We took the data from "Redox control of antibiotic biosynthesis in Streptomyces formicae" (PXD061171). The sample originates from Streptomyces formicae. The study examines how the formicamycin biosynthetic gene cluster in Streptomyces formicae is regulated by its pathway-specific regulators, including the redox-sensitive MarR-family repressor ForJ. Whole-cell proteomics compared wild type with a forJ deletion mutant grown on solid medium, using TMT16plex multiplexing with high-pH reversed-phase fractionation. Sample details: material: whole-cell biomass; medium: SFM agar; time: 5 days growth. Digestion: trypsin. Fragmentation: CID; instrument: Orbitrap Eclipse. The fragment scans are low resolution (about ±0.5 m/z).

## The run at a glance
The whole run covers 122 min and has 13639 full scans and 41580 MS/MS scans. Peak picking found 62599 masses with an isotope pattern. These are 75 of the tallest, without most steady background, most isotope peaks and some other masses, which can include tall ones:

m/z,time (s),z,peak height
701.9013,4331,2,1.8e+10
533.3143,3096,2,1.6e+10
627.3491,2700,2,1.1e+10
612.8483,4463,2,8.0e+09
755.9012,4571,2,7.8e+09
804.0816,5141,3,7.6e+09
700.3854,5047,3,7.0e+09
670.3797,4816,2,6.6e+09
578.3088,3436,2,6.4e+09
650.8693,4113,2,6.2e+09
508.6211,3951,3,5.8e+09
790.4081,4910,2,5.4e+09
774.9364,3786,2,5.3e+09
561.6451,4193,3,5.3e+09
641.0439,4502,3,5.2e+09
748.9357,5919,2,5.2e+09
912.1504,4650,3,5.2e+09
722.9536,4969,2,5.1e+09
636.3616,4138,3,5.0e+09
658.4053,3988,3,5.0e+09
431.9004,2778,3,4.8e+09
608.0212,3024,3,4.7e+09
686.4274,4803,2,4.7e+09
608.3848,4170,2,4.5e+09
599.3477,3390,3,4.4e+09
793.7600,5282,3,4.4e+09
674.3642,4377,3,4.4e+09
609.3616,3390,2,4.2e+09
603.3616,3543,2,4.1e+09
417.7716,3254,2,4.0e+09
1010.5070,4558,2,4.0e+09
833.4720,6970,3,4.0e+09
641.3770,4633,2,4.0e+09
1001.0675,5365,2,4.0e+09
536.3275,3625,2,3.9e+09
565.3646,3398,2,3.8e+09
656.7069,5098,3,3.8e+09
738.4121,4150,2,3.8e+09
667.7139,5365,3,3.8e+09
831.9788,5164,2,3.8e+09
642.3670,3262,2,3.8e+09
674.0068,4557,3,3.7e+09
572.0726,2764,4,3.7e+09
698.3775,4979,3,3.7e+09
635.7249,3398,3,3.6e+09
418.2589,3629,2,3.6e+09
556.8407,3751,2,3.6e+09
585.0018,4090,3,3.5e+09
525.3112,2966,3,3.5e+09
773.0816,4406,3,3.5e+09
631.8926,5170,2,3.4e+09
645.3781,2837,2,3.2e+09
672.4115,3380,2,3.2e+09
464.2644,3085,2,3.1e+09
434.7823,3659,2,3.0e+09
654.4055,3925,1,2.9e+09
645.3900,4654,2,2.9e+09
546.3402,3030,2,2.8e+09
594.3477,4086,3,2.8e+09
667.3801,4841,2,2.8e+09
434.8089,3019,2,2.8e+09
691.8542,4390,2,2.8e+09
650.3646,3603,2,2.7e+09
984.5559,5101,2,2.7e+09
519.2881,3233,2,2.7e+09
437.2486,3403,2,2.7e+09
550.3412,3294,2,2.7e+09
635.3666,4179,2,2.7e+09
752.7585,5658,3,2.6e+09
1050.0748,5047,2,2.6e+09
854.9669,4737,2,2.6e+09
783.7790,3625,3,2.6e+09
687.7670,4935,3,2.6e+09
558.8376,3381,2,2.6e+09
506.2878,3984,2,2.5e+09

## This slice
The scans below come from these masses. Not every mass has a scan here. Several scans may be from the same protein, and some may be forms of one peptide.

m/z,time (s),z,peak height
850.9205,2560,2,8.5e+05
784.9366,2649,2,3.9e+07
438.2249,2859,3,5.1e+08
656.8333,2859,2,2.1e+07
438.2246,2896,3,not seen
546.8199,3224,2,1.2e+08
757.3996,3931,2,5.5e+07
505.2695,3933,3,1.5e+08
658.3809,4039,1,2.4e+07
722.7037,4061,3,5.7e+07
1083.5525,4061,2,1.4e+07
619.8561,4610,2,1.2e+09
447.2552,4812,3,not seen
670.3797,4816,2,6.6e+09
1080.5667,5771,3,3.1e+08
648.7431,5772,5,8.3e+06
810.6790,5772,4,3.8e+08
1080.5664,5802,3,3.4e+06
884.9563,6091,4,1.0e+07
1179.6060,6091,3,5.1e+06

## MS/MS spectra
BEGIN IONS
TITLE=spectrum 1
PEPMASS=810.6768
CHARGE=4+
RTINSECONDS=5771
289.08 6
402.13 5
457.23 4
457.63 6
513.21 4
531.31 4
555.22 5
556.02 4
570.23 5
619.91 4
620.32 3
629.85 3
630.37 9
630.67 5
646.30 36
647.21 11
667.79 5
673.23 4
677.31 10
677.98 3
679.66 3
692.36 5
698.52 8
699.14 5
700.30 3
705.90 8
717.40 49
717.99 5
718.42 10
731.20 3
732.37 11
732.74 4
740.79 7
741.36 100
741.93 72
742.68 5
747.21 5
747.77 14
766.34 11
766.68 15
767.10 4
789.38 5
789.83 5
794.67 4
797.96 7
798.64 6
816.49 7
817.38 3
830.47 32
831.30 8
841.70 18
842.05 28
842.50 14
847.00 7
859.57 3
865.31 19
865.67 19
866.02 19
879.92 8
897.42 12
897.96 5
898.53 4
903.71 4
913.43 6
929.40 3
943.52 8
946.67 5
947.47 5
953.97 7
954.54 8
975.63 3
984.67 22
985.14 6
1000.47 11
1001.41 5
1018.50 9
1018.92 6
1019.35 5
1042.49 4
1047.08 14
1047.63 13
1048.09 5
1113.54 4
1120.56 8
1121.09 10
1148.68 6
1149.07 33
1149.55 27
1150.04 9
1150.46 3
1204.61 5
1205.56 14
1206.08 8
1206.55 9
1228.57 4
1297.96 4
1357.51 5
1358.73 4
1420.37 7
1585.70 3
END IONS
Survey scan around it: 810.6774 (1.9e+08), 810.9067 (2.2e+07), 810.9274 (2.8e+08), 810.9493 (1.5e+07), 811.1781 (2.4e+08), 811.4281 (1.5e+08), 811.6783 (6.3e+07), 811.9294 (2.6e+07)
Marked peaks: 289.08 y(2), 402.13 y(3), 531.31 y(4), 555.22 b(2), 646.30 y(5), 647.21 y(5) M+1, 677.31 b(10)++, 717.40 y(6), 741.36 b(12)++, 830.47 y(7), 831.30 y(7) M+1, 847.00 b(15)++, 879.92 y(17)++, 897.42 b(16)++, 913.43 b(6), 943.52 y(8), 953.97 b(17)++, 1000.47 y(9), 1018.50 b(18)++, 1047.08 b(19)++, 1120.56 b(20)++, 1149.07 b(21)++, 1204.61 y(11), 1205.56 b(22)++
Sequence: (+304.21)-IHTSGLPEVDGAPGGTLEGFGILADELNR
Assignment confidence: high, 99%

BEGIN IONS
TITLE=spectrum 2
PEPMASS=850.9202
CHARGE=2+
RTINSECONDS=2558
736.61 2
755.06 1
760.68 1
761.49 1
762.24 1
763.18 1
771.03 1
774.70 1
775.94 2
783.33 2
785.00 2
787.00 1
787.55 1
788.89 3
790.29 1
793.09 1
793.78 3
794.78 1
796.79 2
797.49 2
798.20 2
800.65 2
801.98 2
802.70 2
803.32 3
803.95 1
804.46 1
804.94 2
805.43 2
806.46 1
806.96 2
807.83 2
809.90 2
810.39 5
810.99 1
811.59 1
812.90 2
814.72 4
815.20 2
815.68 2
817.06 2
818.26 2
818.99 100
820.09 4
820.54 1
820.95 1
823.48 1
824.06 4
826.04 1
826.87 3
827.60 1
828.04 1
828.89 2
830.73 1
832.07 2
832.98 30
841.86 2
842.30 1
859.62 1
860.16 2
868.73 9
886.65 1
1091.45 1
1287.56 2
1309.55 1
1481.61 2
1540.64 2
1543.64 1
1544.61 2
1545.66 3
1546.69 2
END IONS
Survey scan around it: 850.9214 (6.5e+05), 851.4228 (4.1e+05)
Marked peaks: 841.86 precursor-H2O++
Sequence: (+304.21)-SAFSNQM(+15.99)NSPAAR
Assignment confidence: low, 45%

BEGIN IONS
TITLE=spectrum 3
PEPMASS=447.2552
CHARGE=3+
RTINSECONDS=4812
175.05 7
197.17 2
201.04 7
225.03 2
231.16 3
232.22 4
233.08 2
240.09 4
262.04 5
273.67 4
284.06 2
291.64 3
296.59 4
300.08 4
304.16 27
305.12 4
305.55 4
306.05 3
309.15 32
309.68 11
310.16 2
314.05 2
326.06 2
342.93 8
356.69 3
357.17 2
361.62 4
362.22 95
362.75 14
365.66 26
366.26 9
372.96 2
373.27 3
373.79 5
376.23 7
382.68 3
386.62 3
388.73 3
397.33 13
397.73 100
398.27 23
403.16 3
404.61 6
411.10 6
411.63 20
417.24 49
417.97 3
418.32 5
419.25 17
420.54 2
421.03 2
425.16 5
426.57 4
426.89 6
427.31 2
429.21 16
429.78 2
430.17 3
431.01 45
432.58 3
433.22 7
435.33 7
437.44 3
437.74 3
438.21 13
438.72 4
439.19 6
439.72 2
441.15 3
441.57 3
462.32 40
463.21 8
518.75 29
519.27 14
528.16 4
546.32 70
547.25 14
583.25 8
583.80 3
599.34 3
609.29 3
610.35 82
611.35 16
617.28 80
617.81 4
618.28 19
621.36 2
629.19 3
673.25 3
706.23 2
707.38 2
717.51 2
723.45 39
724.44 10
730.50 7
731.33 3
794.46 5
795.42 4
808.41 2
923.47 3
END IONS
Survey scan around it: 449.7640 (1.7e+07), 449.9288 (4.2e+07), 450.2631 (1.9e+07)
Marked peaks: 175.05 y(1), 273.67 y(4)++, 304.16 y(2), 309.15 y(5)++, 362.22 b(1) or b(4)++, 365.66 y(6)++, 397.73 b(5)++, 417.24 y(3), 435.33 a(2), 462.32 b(6)++, 518.75 b(7)++, 546.32 y(4), 547.25 y(4) M+1, 610.35 b(3), 611.35 b(3) M+1, 617.28 y(5), 723.45 b(4), 724.44 b(4) M+1, 730.50 y(6), 731.33 y(6) M+1, 794.46 b(5), 923.47 b(6)
Sequence: (+304.21)-GTFLAELER
Assignment confidence: high, 99%

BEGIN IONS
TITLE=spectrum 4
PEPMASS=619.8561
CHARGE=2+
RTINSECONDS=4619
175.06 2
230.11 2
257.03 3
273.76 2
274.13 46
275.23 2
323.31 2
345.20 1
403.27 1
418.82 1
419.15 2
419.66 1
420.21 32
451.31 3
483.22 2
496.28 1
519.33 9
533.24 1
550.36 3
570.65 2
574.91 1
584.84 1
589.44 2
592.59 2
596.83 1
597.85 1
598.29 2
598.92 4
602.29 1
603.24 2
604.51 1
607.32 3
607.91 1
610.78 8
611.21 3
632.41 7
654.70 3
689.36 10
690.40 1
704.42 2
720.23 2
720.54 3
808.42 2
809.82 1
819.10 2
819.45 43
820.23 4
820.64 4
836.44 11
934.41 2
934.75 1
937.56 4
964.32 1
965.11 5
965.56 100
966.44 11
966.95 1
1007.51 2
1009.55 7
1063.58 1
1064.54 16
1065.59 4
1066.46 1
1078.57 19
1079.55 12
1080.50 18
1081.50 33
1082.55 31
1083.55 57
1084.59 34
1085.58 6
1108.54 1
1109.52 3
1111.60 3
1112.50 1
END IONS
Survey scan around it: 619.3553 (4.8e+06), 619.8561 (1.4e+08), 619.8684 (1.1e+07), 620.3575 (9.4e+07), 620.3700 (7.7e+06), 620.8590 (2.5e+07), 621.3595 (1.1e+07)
Marked peaks: 257.03 y(2)-NH3, 274.13 y(2), 420.21 b(1), 519.33 b(2), 550.36 y(4), 607.32 y(5), 610.78 precursor-H2O++, 632.41 b(3), 689.36 b(4), 690.40 b(4) M+1, 819.45 y(7), 836.44 b(5), 937.56 a(6), 965.56 b(6), 966.44 b(6) M+1, 1064.54 b(7), 1065.59 b(7) M+1
Sequence: (+304.21)-DVLGFEVR
Assignment confidence: high, 99%

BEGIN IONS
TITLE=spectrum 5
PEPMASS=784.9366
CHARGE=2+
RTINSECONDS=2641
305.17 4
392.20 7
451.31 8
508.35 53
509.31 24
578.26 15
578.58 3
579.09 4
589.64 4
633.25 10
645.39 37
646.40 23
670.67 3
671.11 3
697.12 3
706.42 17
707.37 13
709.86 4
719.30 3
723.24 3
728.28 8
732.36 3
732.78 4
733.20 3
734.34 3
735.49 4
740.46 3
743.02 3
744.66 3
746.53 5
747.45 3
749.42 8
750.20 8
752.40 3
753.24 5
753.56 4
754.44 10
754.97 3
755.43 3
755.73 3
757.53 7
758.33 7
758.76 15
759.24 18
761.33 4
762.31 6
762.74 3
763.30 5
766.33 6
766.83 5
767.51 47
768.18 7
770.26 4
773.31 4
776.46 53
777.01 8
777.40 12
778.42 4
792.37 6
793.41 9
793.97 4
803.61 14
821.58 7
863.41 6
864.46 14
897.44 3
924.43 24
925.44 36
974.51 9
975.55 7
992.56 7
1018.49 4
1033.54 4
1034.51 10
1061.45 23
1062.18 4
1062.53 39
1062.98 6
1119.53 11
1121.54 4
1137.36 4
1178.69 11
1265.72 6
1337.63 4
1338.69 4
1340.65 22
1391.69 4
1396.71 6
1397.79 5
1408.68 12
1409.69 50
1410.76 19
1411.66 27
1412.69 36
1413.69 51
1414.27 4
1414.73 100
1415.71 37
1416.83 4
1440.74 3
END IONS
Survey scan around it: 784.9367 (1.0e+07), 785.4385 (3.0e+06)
Marked peaks: 392.20 b(1), 451.31 y(1), 508.35 y(2), 509.31 y(2) M+1, 578.26 b(3), 645.39 y(3), 706.42 b(4), 749.42 a(5), 777.40 b(5), 778.42 b(5) M+1, 792.37 y(4), 863.41 y(5), 924.43 b(6), 974.51 y(6)-NH3, 975.55 y(6)-NH3 M+1, 1033.54 a(7), 1061.45 b(7)
Sequence: (+304.21)-SGEQAFHGK(+304.21)
Assignment confidence: high, 99%

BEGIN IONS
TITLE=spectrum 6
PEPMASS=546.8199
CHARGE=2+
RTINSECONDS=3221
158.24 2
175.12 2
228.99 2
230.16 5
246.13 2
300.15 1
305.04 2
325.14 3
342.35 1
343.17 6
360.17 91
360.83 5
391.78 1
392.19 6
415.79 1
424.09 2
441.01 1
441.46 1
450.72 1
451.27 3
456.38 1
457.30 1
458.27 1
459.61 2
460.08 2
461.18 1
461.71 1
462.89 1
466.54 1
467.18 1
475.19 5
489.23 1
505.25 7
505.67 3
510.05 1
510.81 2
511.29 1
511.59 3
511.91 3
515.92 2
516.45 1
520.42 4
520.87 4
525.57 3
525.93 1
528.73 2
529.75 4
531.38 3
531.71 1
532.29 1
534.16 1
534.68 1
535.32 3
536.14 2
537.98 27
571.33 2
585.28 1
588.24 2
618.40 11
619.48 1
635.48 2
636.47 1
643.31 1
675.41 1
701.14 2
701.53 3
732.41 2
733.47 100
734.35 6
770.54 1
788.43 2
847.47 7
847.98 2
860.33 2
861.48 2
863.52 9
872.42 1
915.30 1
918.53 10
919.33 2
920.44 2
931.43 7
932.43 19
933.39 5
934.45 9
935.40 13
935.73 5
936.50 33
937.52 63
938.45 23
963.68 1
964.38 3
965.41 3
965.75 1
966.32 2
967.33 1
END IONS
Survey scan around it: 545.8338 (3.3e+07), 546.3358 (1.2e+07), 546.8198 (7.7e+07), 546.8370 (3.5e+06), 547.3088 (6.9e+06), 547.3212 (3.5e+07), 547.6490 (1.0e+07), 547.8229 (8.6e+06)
Marked peaks: 175.12 y(1), 343.17 y(3)-NH3, 360.17 y(3), 392.19 b(1), 475.19 y(4), 505.25 b(2), 537.98 precursor-H2O++, 588.24 y(5), 618.40 b(3), 619.48 b(3) M+1, 733.47 b(4), 734.35 b(4) M+1, 847.47 b(5), 918.53 b(6), 919.33 b(6) M+1
Sequence: (+304.21)-SILDNAR
Assignment confidence: high, 99%

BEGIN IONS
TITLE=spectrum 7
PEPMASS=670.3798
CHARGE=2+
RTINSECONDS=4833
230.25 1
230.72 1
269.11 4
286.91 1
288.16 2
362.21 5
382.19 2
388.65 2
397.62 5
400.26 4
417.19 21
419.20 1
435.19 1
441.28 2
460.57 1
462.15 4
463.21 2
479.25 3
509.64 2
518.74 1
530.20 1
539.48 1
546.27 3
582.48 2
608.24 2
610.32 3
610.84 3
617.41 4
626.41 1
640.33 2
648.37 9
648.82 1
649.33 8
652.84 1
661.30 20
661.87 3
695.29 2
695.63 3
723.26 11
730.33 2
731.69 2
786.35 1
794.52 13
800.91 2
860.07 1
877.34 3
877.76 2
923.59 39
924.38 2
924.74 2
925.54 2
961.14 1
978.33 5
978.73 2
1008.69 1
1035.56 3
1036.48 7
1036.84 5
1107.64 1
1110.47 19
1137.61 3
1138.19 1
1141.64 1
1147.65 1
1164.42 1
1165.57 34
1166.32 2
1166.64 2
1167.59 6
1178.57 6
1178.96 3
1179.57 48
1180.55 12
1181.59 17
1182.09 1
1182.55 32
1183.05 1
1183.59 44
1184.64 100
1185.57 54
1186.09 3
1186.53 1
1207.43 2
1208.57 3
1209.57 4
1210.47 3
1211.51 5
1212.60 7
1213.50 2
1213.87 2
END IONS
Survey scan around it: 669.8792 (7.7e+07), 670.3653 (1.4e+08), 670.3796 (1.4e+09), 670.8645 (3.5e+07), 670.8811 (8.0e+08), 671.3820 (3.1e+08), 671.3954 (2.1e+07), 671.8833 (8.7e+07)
Same neutral mass as scan 3, in a different charge state and at about the same time. Shared peaks include scan 3's b(3), b(4), b(5), b(6), y(3), y(4), y(5) and y(6).
Marked peaks: 362.21 b(1), 400.26 y(3)-NH3, 417.19 y(3), 546.27 y(4), 610.32 b(3), 617.41 y(5), 661.30 precursor-H2O++, 723.26 b(4), 730.33 y(6), 794.52 b(5), 877.34 y(7), 923.59 b(6), 978.33 y(8), 1036.48 b(7), 1137.61 a(8), 1165.57 b(8)
Sequence: (+304.21)-GTFLAELER
Assignment confidence: high, 99%

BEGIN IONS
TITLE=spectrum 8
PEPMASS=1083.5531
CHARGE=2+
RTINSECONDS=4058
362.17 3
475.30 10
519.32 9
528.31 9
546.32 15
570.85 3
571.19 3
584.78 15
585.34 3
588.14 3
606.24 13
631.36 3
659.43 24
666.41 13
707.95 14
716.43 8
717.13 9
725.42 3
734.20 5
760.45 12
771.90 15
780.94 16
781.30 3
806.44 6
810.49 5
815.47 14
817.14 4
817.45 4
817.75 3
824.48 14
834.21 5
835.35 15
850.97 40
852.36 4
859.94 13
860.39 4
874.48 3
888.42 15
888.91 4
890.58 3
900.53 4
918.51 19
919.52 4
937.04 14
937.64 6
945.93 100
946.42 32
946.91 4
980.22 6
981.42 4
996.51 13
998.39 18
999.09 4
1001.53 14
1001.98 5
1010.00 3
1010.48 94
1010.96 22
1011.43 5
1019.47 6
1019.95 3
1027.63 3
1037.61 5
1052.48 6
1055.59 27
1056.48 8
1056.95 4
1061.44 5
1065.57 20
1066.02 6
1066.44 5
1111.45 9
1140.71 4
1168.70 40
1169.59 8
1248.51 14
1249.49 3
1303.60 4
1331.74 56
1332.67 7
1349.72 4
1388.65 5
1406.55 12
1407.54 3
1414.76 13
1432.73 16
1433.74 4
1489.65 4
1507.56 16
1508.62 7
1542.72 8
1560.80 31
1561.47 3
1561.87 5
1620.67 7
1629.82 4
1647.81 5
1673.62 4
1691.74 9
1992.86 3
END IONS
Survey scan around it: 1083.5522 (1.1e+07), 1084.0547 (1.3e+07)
Marked peaks: 362.17 b(1), 475.30 b(2), 519.32 y(5), 528.31 b(3)-H2O, 546.32 b(3), 584.78 b(9)++, 588.14 y(6)-H2O, 606.24 y(6), 631.36 a(4), 659.43 b(4), 666.41 b(10)++ or y(12)-H2O++, 717.13 b(11)++ or y(7)-NH3, 734.20 y(7), 760.45 b(5), 780.94 b(12)++, 817.45 b(6), 824.48 b(13)++, 835.35 y(8), 850.97 b(14)-H2O++, 859.94 b(14)++, 888.42 b(15)++, 890.58 a(7), 900.53 b(7)-H2O, 918.51 b(7), 919.52 b(7) M+1, 945.93 b(16)++, 998.39 y(9), 1010.48 b(17)++, 1027.63 a(8), 1037.61 b(8)-H2O, 1055.59 b(8), 1056.48 b(8) M+1, 1111.45 y(10), 1140.71 a(9), 1168.70 b(9), 1169.59 b(9) M+1, 1248.51 y(11), 1249.49 y(11) M+1, 1331.74 b(10), 1332.67 b(10) M+1, 1388.65 y(13)-H2O, 1406.55 y(13), 1407.54 y(13) M+1, 1414.76 b(11)-H2O, 1432.73 b(11), 1433.74 b(11) M+1, 1489.65 y(14)-H2O, 1507.56 y(14), 1508.62 y(14) M+1, 1560.80 b(12), 1620.67 y(15), 1629.82 b(13)-H2O, 1647.81 b(13), 1691.74 y(16)
Sequence: (+304.21)-GLAITGTHLYTQSAGDEQ
Assignment confidence: high, 99%

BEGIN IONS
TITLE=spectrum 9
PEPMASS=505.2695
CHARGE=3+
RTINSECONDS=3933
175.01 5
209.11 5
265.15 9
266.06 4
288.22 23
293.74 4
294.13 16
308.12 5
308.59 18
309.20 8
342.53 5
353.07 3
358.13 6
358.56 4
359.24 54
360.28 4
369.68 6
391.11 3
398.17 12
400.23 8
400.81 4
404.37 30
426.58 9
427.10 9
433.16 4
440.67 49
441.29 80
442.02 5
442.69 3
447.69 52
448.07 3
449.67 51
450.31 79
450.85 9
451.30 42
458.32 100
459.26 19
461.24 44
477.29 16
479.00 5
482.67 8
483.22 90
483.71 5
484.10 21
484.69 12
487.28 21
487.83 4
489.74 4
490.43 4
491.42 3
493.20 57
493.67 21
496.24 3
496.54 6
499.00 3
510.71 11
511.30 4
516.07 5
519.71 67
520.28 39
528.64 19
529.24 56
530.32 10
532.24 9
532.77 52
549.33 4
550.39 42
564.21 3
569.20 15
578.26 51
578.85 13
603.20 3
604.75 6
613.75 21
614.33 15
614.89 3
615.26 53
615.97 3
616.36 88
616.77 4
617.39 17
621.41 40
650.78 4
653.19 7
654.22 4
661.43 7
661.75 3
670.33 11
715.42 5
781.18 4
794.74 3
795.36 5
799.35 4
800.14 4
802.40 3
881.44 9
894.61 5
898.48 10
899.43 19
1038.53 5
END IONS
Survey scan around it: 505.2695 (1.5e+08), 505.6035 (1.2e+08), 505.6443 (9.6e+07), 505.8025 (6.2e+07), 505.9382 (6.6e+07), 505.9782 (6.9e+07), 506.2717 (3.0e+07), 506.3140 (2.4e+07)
Marked peaks: 209.11 b(2), 265.15 y(5)++, 288.22 y(2), 308.59 b(5)++ or y(6)++, 359.24 y(3), 360.28 y(3) M+1, 400.23 b(7)++, 440.67 b(8)-H2O++, 449.67 b(8)++, 450.31 y(9)++, 458.32 y(4), 459.26 y(4) M+1, 493.20 b(9)++, 511.30 y(5)-H2O, 519.71 b(10)-H2O++, 528.64 b(10)++, 569.20 b(11)-H2O++, 578.26 b(11)++, 613.75 b(12)++, 615.26 b(5), 616.36 y(6), 670.33 b(13)++, 715.42 y(7), 799.35 b(7), 802.40 y(8), 898.48 b(8), 899.43 y(9)
Sequence: AHC(+57.02)FVPSVSAVALR
Assignment confidence: high, 99%

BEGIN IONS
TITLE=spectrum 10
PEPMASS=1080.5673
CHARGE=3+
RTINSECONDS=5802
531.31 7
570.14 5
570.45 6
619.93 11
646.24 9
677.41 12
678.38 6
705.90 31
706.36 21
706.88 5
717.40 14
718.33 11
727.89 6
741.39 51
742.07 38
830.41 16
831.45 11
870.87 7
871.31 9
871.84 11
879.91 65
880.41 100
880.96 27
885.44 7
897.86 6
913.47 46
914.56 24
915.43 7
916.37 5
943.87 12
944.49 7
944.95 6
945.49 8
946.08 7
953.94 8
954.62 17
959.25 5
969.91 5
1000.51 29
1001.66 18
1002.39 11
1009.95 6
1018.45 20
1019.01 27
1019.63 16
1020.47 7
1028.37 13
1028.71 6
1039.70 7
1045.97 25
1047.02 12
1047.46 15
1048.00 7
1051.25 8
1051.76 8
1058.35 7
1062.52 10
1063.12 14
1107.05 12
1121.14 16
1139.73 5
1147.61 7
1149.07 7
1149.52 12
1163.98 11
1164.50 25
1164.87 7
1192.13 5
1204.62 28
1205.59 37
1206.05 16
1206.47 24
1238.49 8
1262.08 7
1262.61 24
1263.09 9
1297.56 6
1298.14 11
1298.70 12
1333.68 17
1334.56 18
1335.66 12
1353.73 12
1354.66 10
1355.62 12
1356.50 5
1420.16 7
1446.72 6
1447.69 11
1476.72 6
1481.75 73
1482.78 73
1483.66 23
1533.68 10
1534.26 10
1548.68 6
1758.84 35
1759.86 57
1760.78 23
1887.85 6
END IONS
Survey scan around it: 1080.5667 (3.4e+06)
Same neutral mass as scan 1, in a different charge state. The peaks in common include that scan's b(22)++, y(4), y(5), y(6), y(7), y(9), y(11) and y(17)++.
Marked peaks: 531.31 y(4), 570.45 b(8)++, 619.93 b(9)++, 646.24 y(5), 677.41 b(10)++, 705.90 b(11)++, 717.40 y(6), 741.39 b(12)++, 830.41 y(7), 870.87 y(17)-H2O++, 880.41 y(17)++, 913.47 b(6), 914.56 b(6) M+1, 943.87 y(19)++, 953.94 b(17)++, 1000.51 y(9), 1019.01 b(18)++, 1047.46 b(19)++, 1051.25 y(21)++, 1139.73 b(8), 1147.61 y(10), 1149.52 b(21)++, 1164.50 y(23)++, 1204.62 y(11), 1205.59 b(22)++, 1262.61 b(23)++, 1298.14 b(24)++, 1333.68 y(12), 1353.73 b(10), 1354.66 b(10) M+1, 1355.62 b(25)++, 1420.16 b(26)++, 1446.72 y(13), 1476.72 b(27)++, 1481.75 b(12), 1482.78 b(12) M+1, 1533.68 b(28)++, 1758.84 y(17)
Sequence: (+304.21)-IHTSGLPEVDGAPGGTLEGFGILADELNR
Assignment confidence: high, 99%

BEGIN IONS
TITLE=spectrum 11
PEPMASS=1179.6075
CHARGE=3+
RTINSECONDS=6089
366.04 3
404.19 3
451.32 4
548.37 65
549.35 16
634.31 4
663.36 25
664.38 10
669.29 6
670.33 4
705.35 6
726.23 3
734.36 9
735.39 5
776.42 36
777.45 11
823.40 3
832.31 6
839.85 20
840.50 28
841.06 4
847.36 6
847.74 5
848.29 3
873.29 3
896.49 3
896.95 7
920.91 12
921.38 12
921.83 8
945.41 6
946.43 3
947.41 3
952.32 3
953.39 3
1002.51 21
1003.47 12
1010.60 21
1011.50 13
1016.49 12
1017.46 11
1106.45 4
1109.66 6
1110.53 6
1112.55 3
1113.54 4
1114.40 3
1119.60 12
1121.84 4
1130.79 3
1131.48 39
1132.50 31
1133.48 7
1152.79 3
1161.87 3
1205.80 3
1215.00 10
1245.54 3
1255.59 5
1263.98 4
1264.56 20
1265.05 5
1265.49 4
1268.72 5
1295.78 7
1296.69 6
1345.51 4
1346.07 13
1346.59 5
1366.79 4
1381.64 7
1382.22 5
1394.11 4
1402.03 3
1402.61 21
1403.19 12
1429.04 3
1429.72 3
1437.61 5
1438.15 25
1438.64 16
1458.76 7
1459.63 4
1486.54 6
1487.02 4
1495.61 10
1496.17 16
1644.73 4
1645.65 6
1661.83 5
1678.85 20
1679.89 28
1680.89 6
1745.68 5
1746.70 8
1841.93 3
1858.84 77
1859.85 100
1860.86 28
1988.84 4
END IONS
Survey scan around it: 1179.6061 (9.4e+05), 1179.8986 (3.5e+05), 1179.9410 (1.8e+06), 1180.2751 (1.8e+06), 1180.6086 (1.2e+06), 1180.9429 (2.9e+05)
Marked peaks: 404.19 b(1), 451.32 y(1), 548.37 y(2), 549.35 y(2) M+1, 634.31 b(3), 663.36 y(3), 664.38 y(3) M+1, 705.35 b(4), 734.36 y(4), 735.39 y(4) M+1, 776.42 b(5), 777.45 b(5) M+1, 839.85 y(13)++, 896.49 y(14)++, 920.91 b(14)-H2O++, 1002.51 b(7), 1003.47 b(7) M+1, 1010.60 y(6), 1011.50 y(6) M+1, 1109.66 y(7), 1112.55 b(19)-H2O++, 1215.00 b(20)++, 1264.56 b(21)++, 1295.78 y(8), 1296.69 y(8) M+1, 1346.07 b(22)++, 1366.79 y(9), 1402.61 b(23)++, 1438.15 b(24)++, 1458.76 b(11), 1459.63 b(11) M+1, 1495.61 b(25)++, 1644.73 b(12), 1661.83 y(13)-NH3, 1678.85 y(13), 1745.68 b(13), 1858.84 b(14), 1859.85 b(14) M+1
Sequence: (+304.21)-VTEAAPEPDDEWTLPGGTAWVYLADPK(+304.21)
Assignment confidence: high, 99%

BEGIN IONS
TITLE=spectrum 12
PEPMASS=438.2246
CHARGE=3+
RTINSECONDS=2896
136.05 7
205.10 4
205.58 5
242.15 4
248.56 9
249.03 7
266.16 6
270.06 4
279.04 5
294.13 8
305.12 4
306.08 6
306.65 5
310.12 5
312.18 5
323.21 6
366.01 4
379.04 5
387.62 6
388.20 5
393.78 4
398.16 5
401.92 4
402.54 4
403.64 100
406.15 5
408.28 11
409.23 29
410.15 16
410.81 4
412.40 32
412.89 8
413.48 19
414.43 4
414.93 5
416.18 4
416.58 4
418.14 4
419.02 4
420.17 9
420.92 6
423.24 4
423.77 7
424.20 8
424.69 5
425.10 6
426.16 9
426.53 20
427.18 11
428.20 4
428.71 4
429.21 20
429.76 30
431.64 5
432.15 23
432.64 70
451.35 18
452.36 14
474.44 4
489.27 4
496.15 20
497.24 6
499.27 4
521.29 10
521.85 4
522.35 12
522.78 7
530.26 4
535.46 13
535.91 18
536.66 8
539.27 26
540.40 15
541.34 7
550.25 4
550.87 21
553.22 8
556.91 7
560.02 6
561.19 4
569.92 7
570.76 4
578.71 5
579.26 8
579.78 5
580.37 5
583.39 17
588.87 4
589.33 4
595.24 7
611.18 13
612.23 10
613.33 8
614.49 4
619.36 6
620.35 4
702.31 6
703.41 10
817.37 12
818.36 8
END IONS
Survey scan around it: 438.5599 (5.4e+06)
Marked peaks: 136.05 Y immonium, 248.56 y(4)++, 312.18 y(2), 409.23 y(3), 432.64 precursor-H2O+++, 496.15 y(4), 497.24 y(4) M+1, 521.29 b(2)-H2O, 539.27 b(2), 611.18 y(5), 702.31 b(3), 817.37 b(4), 818.36 b(4) M+1
Sequence: (+304.21)-FSYDSPHR
Assignment confidence: high, 99%

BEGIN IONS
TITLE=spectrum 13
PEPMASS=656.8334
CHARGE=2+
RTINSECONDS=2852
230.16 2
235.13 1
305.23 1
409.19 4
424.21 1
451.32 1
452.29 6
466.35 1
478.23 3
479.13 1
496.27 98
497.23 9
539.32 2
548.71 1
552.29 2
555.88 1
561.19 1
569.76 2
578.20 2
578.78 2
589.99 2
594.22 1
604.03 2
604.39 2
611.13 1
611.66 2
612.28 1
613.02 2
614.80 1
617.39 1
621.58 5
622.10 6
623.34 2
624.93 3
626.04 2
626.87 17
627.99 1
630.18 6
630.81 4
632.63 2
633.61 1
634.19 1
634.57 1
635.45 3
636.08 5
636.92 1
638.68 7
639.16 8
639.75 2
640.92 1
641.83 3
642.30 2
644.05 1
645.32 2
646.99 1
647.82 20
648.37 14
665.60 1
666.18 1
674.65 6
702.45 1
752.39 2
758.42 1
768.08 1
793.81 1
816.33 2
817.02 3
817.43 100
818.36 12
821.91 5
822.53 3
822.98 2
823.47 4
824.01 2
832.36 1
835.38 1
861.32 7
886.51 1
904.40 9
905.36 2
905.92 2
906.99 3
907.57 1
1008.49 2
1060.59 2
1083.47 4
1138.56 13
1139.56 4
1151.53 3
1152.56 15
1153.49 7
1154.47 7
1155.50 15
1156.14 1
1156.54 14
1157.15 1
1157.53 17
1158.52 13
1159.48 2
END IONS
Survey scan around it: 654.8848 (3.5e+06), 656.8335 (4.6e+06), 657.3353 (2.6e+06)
The same neutral mass as scan 12, in a different charge state. Recurring here: that scan's b(4), y(3) and y(4).
Marked peaks: 409.19 y(3), 452.29 b(1), 478.23 y(4)-H2O, 479.13 y(4)-H2O M+1, 496.27 y(4), 497.23 y(4) M+1, 647.82 precursor-H2O++, 817.43 b(4), 818.36 b(4) M+1, 861.32 y(7), 904.40 b(5), 905.36 b(5) M+1, 1138.56 b(7), 1139.56 b(7) M+1
Sequence: (+304.21)-FSYDSPHR
Assignment confidence: high, 99%

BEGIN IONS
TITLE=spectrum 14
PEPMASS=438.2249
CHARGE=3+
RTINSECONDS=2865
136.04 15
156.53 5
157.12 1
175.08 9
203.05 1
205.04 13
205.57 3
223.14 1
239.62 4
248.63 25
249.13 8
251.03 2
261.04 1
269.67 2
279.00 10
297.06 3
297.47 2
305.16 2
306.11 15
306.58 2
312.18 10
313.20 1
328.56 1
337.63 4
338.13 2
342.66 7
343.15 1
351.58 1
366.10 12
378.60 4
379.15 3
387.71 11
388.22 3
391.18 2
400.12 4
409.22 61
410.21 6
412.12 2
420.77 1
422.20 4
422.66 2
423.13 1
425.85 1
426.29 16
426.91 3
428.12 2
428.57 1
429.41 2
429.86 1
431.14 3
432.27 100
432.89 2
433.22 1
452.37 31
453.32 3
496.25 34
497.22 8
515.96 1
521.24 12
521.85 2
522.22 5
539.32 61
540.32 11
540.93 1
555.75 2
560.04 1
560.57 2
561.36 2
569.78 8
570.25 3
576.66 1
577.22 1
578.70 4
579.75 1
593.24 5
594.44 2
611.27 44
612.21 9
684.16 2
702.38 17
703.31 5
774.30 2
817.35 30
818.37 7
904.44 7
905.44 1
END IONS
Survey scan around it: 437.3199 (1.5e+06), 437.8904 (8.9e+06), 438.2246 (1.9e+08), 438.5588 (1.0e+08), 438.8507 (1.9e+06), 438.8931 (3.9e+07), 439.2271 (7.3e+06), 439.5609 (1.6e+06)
The same neutral mass as scan 13, at another charge and at about the same time. The peaks in common include that scan's b(1), b(4), b(5), y(3) and y(4).
Marked peaks: 136.04 Y immonium, 175.08 y(1), 248.63 y(4)++, 306.11 y(5)++, 312.18 y(2), 387.71 y(6)++, 409.22 y(3), 410.21 y(3) M+1, 431.14 y(7)++, 432.27 precursor-H2O+++, 452.37 b(1), 453.32 b(1) M+1, 496.25 y(4), 497.22 y(4) M+1, 521.24 b(2)-H2O, 539.32 b(2), 540.32 b(2) M+1, 569.78 b(7)++, 593.24 y(5)-H2O, 594.44 y(5)-H2O M+1, 611.27 y(5), 612.21 y(5) M+1, 702.38 b(3), 703.31 b(3) M+1, 774.30 y(6), 817.35 b(4), 818.37 b(4) M+1, 904.44 b(5), 905.44 b(5) M+1
Sequence: (+304.21)-FSYDSPHR
Assignment confidence: high, 99%

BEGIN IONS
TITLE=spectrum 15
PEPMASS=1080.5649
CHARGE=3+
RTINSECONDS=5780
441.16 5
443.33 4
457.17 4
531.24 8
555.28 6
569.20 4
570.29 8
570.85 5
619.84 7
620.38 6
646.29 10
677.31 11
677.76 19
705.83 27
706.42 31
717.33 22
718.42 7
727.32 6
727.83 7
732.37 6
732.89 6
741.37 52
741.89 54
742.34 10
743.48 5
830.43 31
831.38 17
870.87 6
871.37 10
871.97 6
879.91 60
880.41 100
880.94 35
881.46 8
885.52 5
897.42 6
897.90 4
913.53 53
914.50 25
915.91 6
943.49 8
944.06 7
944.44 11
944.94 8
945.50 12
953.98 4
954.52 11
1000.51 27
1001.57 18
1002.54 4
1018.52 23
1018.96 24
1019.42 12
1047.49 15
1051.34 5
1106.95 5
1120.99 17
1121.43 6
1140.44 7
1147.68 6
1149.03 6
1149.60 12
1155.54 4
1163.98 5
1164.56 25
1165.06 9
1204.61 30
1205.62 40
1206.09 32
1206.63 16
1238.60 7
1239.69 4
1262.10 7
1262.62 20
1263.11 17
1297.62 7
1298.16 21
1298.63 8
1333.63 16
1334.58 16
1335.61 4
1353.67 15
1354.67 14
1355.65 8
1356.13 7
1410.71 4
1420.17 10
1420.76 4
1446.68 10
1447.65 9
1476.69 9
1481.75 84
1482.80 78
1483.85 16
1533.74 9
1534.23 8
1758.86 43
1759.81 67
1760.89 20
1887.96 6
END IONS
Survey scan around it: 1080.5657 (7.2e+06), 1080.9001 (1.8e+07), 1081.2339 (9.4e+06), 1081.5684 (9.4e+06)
Same neutral mass as scan 1, at another charge and at about the same time. The peaks in common include scan 1's y(4), y(5), y(6), y(7), y(8), y(9), y(11) and y(17)++.
Marked peaks: 457.17 b(6)++, 531.24 y(4), 555.28 b(2), 570.29 b(8)++, 619.84 b(9)++, 646.29 y(5), 677.31 b(10)++, 705.83 b(11)++, 717.33 y(6), 718.42 y(6) M+1, 741.89 b(12)++, 830.43 y(7), 880.41 y(17)++, 885.52 a(6), 897.42 b(16)++, 913.53 b(6), 914.50 b(6) M+1, 915.91 y(18)++, 943.49 y(8), 944.44 y(19)++, 944.94 b(17)-H2O++, 953.98 b(17)++, 1000.51 y(9), 1018.96 b(18)++, 1047.49 b(19)++, 1120.99 b(20)++, 1147.68 y(10), 1149.03 b(21)++, 1164.56 y(23)++, 1204.61 y(11), 1205.62 b(22)++, 1238.60 b(9), 1239.69 b(9) M+1, 1262.62 b(23)++, 1298.16 b(24)++, 1333.63 y(12), 1353.67 b(10), 1354.67 b(10) M+1, 1410.71 b(11), 1420.17 b(26)++, 1446.68 y(13), 1447.65 y(13) M+1, 1476.69 b(27)++, 1481.75 b(12), 1482.80 b(12) M+1, 1533.74 b(28)++, 1758.86 y(17)
Sequence: (+304.21)-IHTSGLPEVDGAPGGTLEGFGILADELNR
Assignment confidence: high, 99%

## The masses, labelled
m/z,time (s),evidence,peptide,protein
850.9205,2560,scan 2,(+304.21)-SAFSNQM(+15.99)NSPAAR (only a guess),"DUF676 domain-containing protein (A0A291QB45), if the peptide is right"
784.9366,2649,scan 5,(+304.21)-SGEQAFHGK(+304.21),DUF676 domain-containing protein (A0A291QB45)
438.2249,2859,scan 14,(+304.21)-FSYDSPHR,DUF676 domain-containing protein (A0A291QB45)
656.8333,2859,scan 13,(+304.21)-FSYDSPHR,DUF676 domain-containing protein (A0A291QB45)
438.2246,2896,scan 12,(+304.21)-FSYDSPHR,DUF676 domain-containing protein (A0A291QB45)
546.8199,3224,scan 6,(+304.21)-SILDNAR,DUF676 domain-containing protein (A0A291QB45)
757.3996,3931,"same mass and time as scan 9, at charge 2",AHC(+57.02)FVPSVSAVALR,DUF676 domain-containing protein (A0A291QB45)
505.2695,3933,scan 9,AHC(+57.02)FVPSVSAVALR,DUF676 domain-containing protein (A0A291QB45)
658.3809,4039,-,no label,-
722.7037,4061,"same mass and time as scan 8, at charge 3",(+304.21)-GLAITGTHLYTQSAGDEQ,DUF676 domain-containing protein (A0A291QB45)
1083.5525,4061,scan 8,(+304.21)-GLAITGTHLYTQSAGDEQ,DUF676 domain-containing protein (A0A291QB45)
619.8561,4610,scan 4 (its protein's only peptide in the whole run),(+304.21)-DVLGFEVR,Putative lyase (A0A291QN96) (rests on one peptide)
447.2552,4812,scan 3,(+304.21)-GTFLAELER,DUF676 domain-containing protein (A0A291QB45)
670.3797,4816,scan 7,(+304.21)-GTFLAELER,DUF676 domain-containing protein (A0A291QB45)
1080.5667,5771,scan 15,(+304.21)-IHTSGLPEVDGAPGGTLEGFGILADELNR,DUF676 domain-containing protein (A0A291QB45)
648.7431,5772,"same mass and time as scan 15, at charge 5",(+304.21)-IHTSGLPEVDGAPGGTLEGFGILADELNR,DUF676 domain-containing protein (A0A291QB45)
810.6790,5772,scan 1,(+304.21)-IHTSGLPEVDGAPGGTLEGFGILADELNR,DUF676 domain-containing protein (A0A291QB45)
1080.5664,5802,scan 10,(+304.21)-IHTSGLPEVDGAPGGTLEGFGILADELNR,DUF676 domain-containing protein (A0A291QB45)
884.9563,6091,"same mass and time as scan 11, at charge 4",(+304.21)-VTEAAPEPDDEWTLPGGTAWVYLADPK(+304.21),DUF676 domain-containing protein (A0A291QB45)
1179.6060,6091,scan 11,(+304.21)-VTEAAPEPDDEWTLPGGTAWVYLADPK(+304.21),DUF676 domain-containing protein (A0A291QB45)

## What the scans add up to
- Scans 1, 3, 5, 6, 7, 8, 9, 10, 11, 12, 13, 14 and 15: 8 peptides of DUF676 domain-containing protein (KY5_3666, A0A291QB45). These scans cover residues 34-60, 116-122, 173-180, 233-241, 268-294, 309-337 and 352-365 of its 413 residues. Scan 2 may belong here too.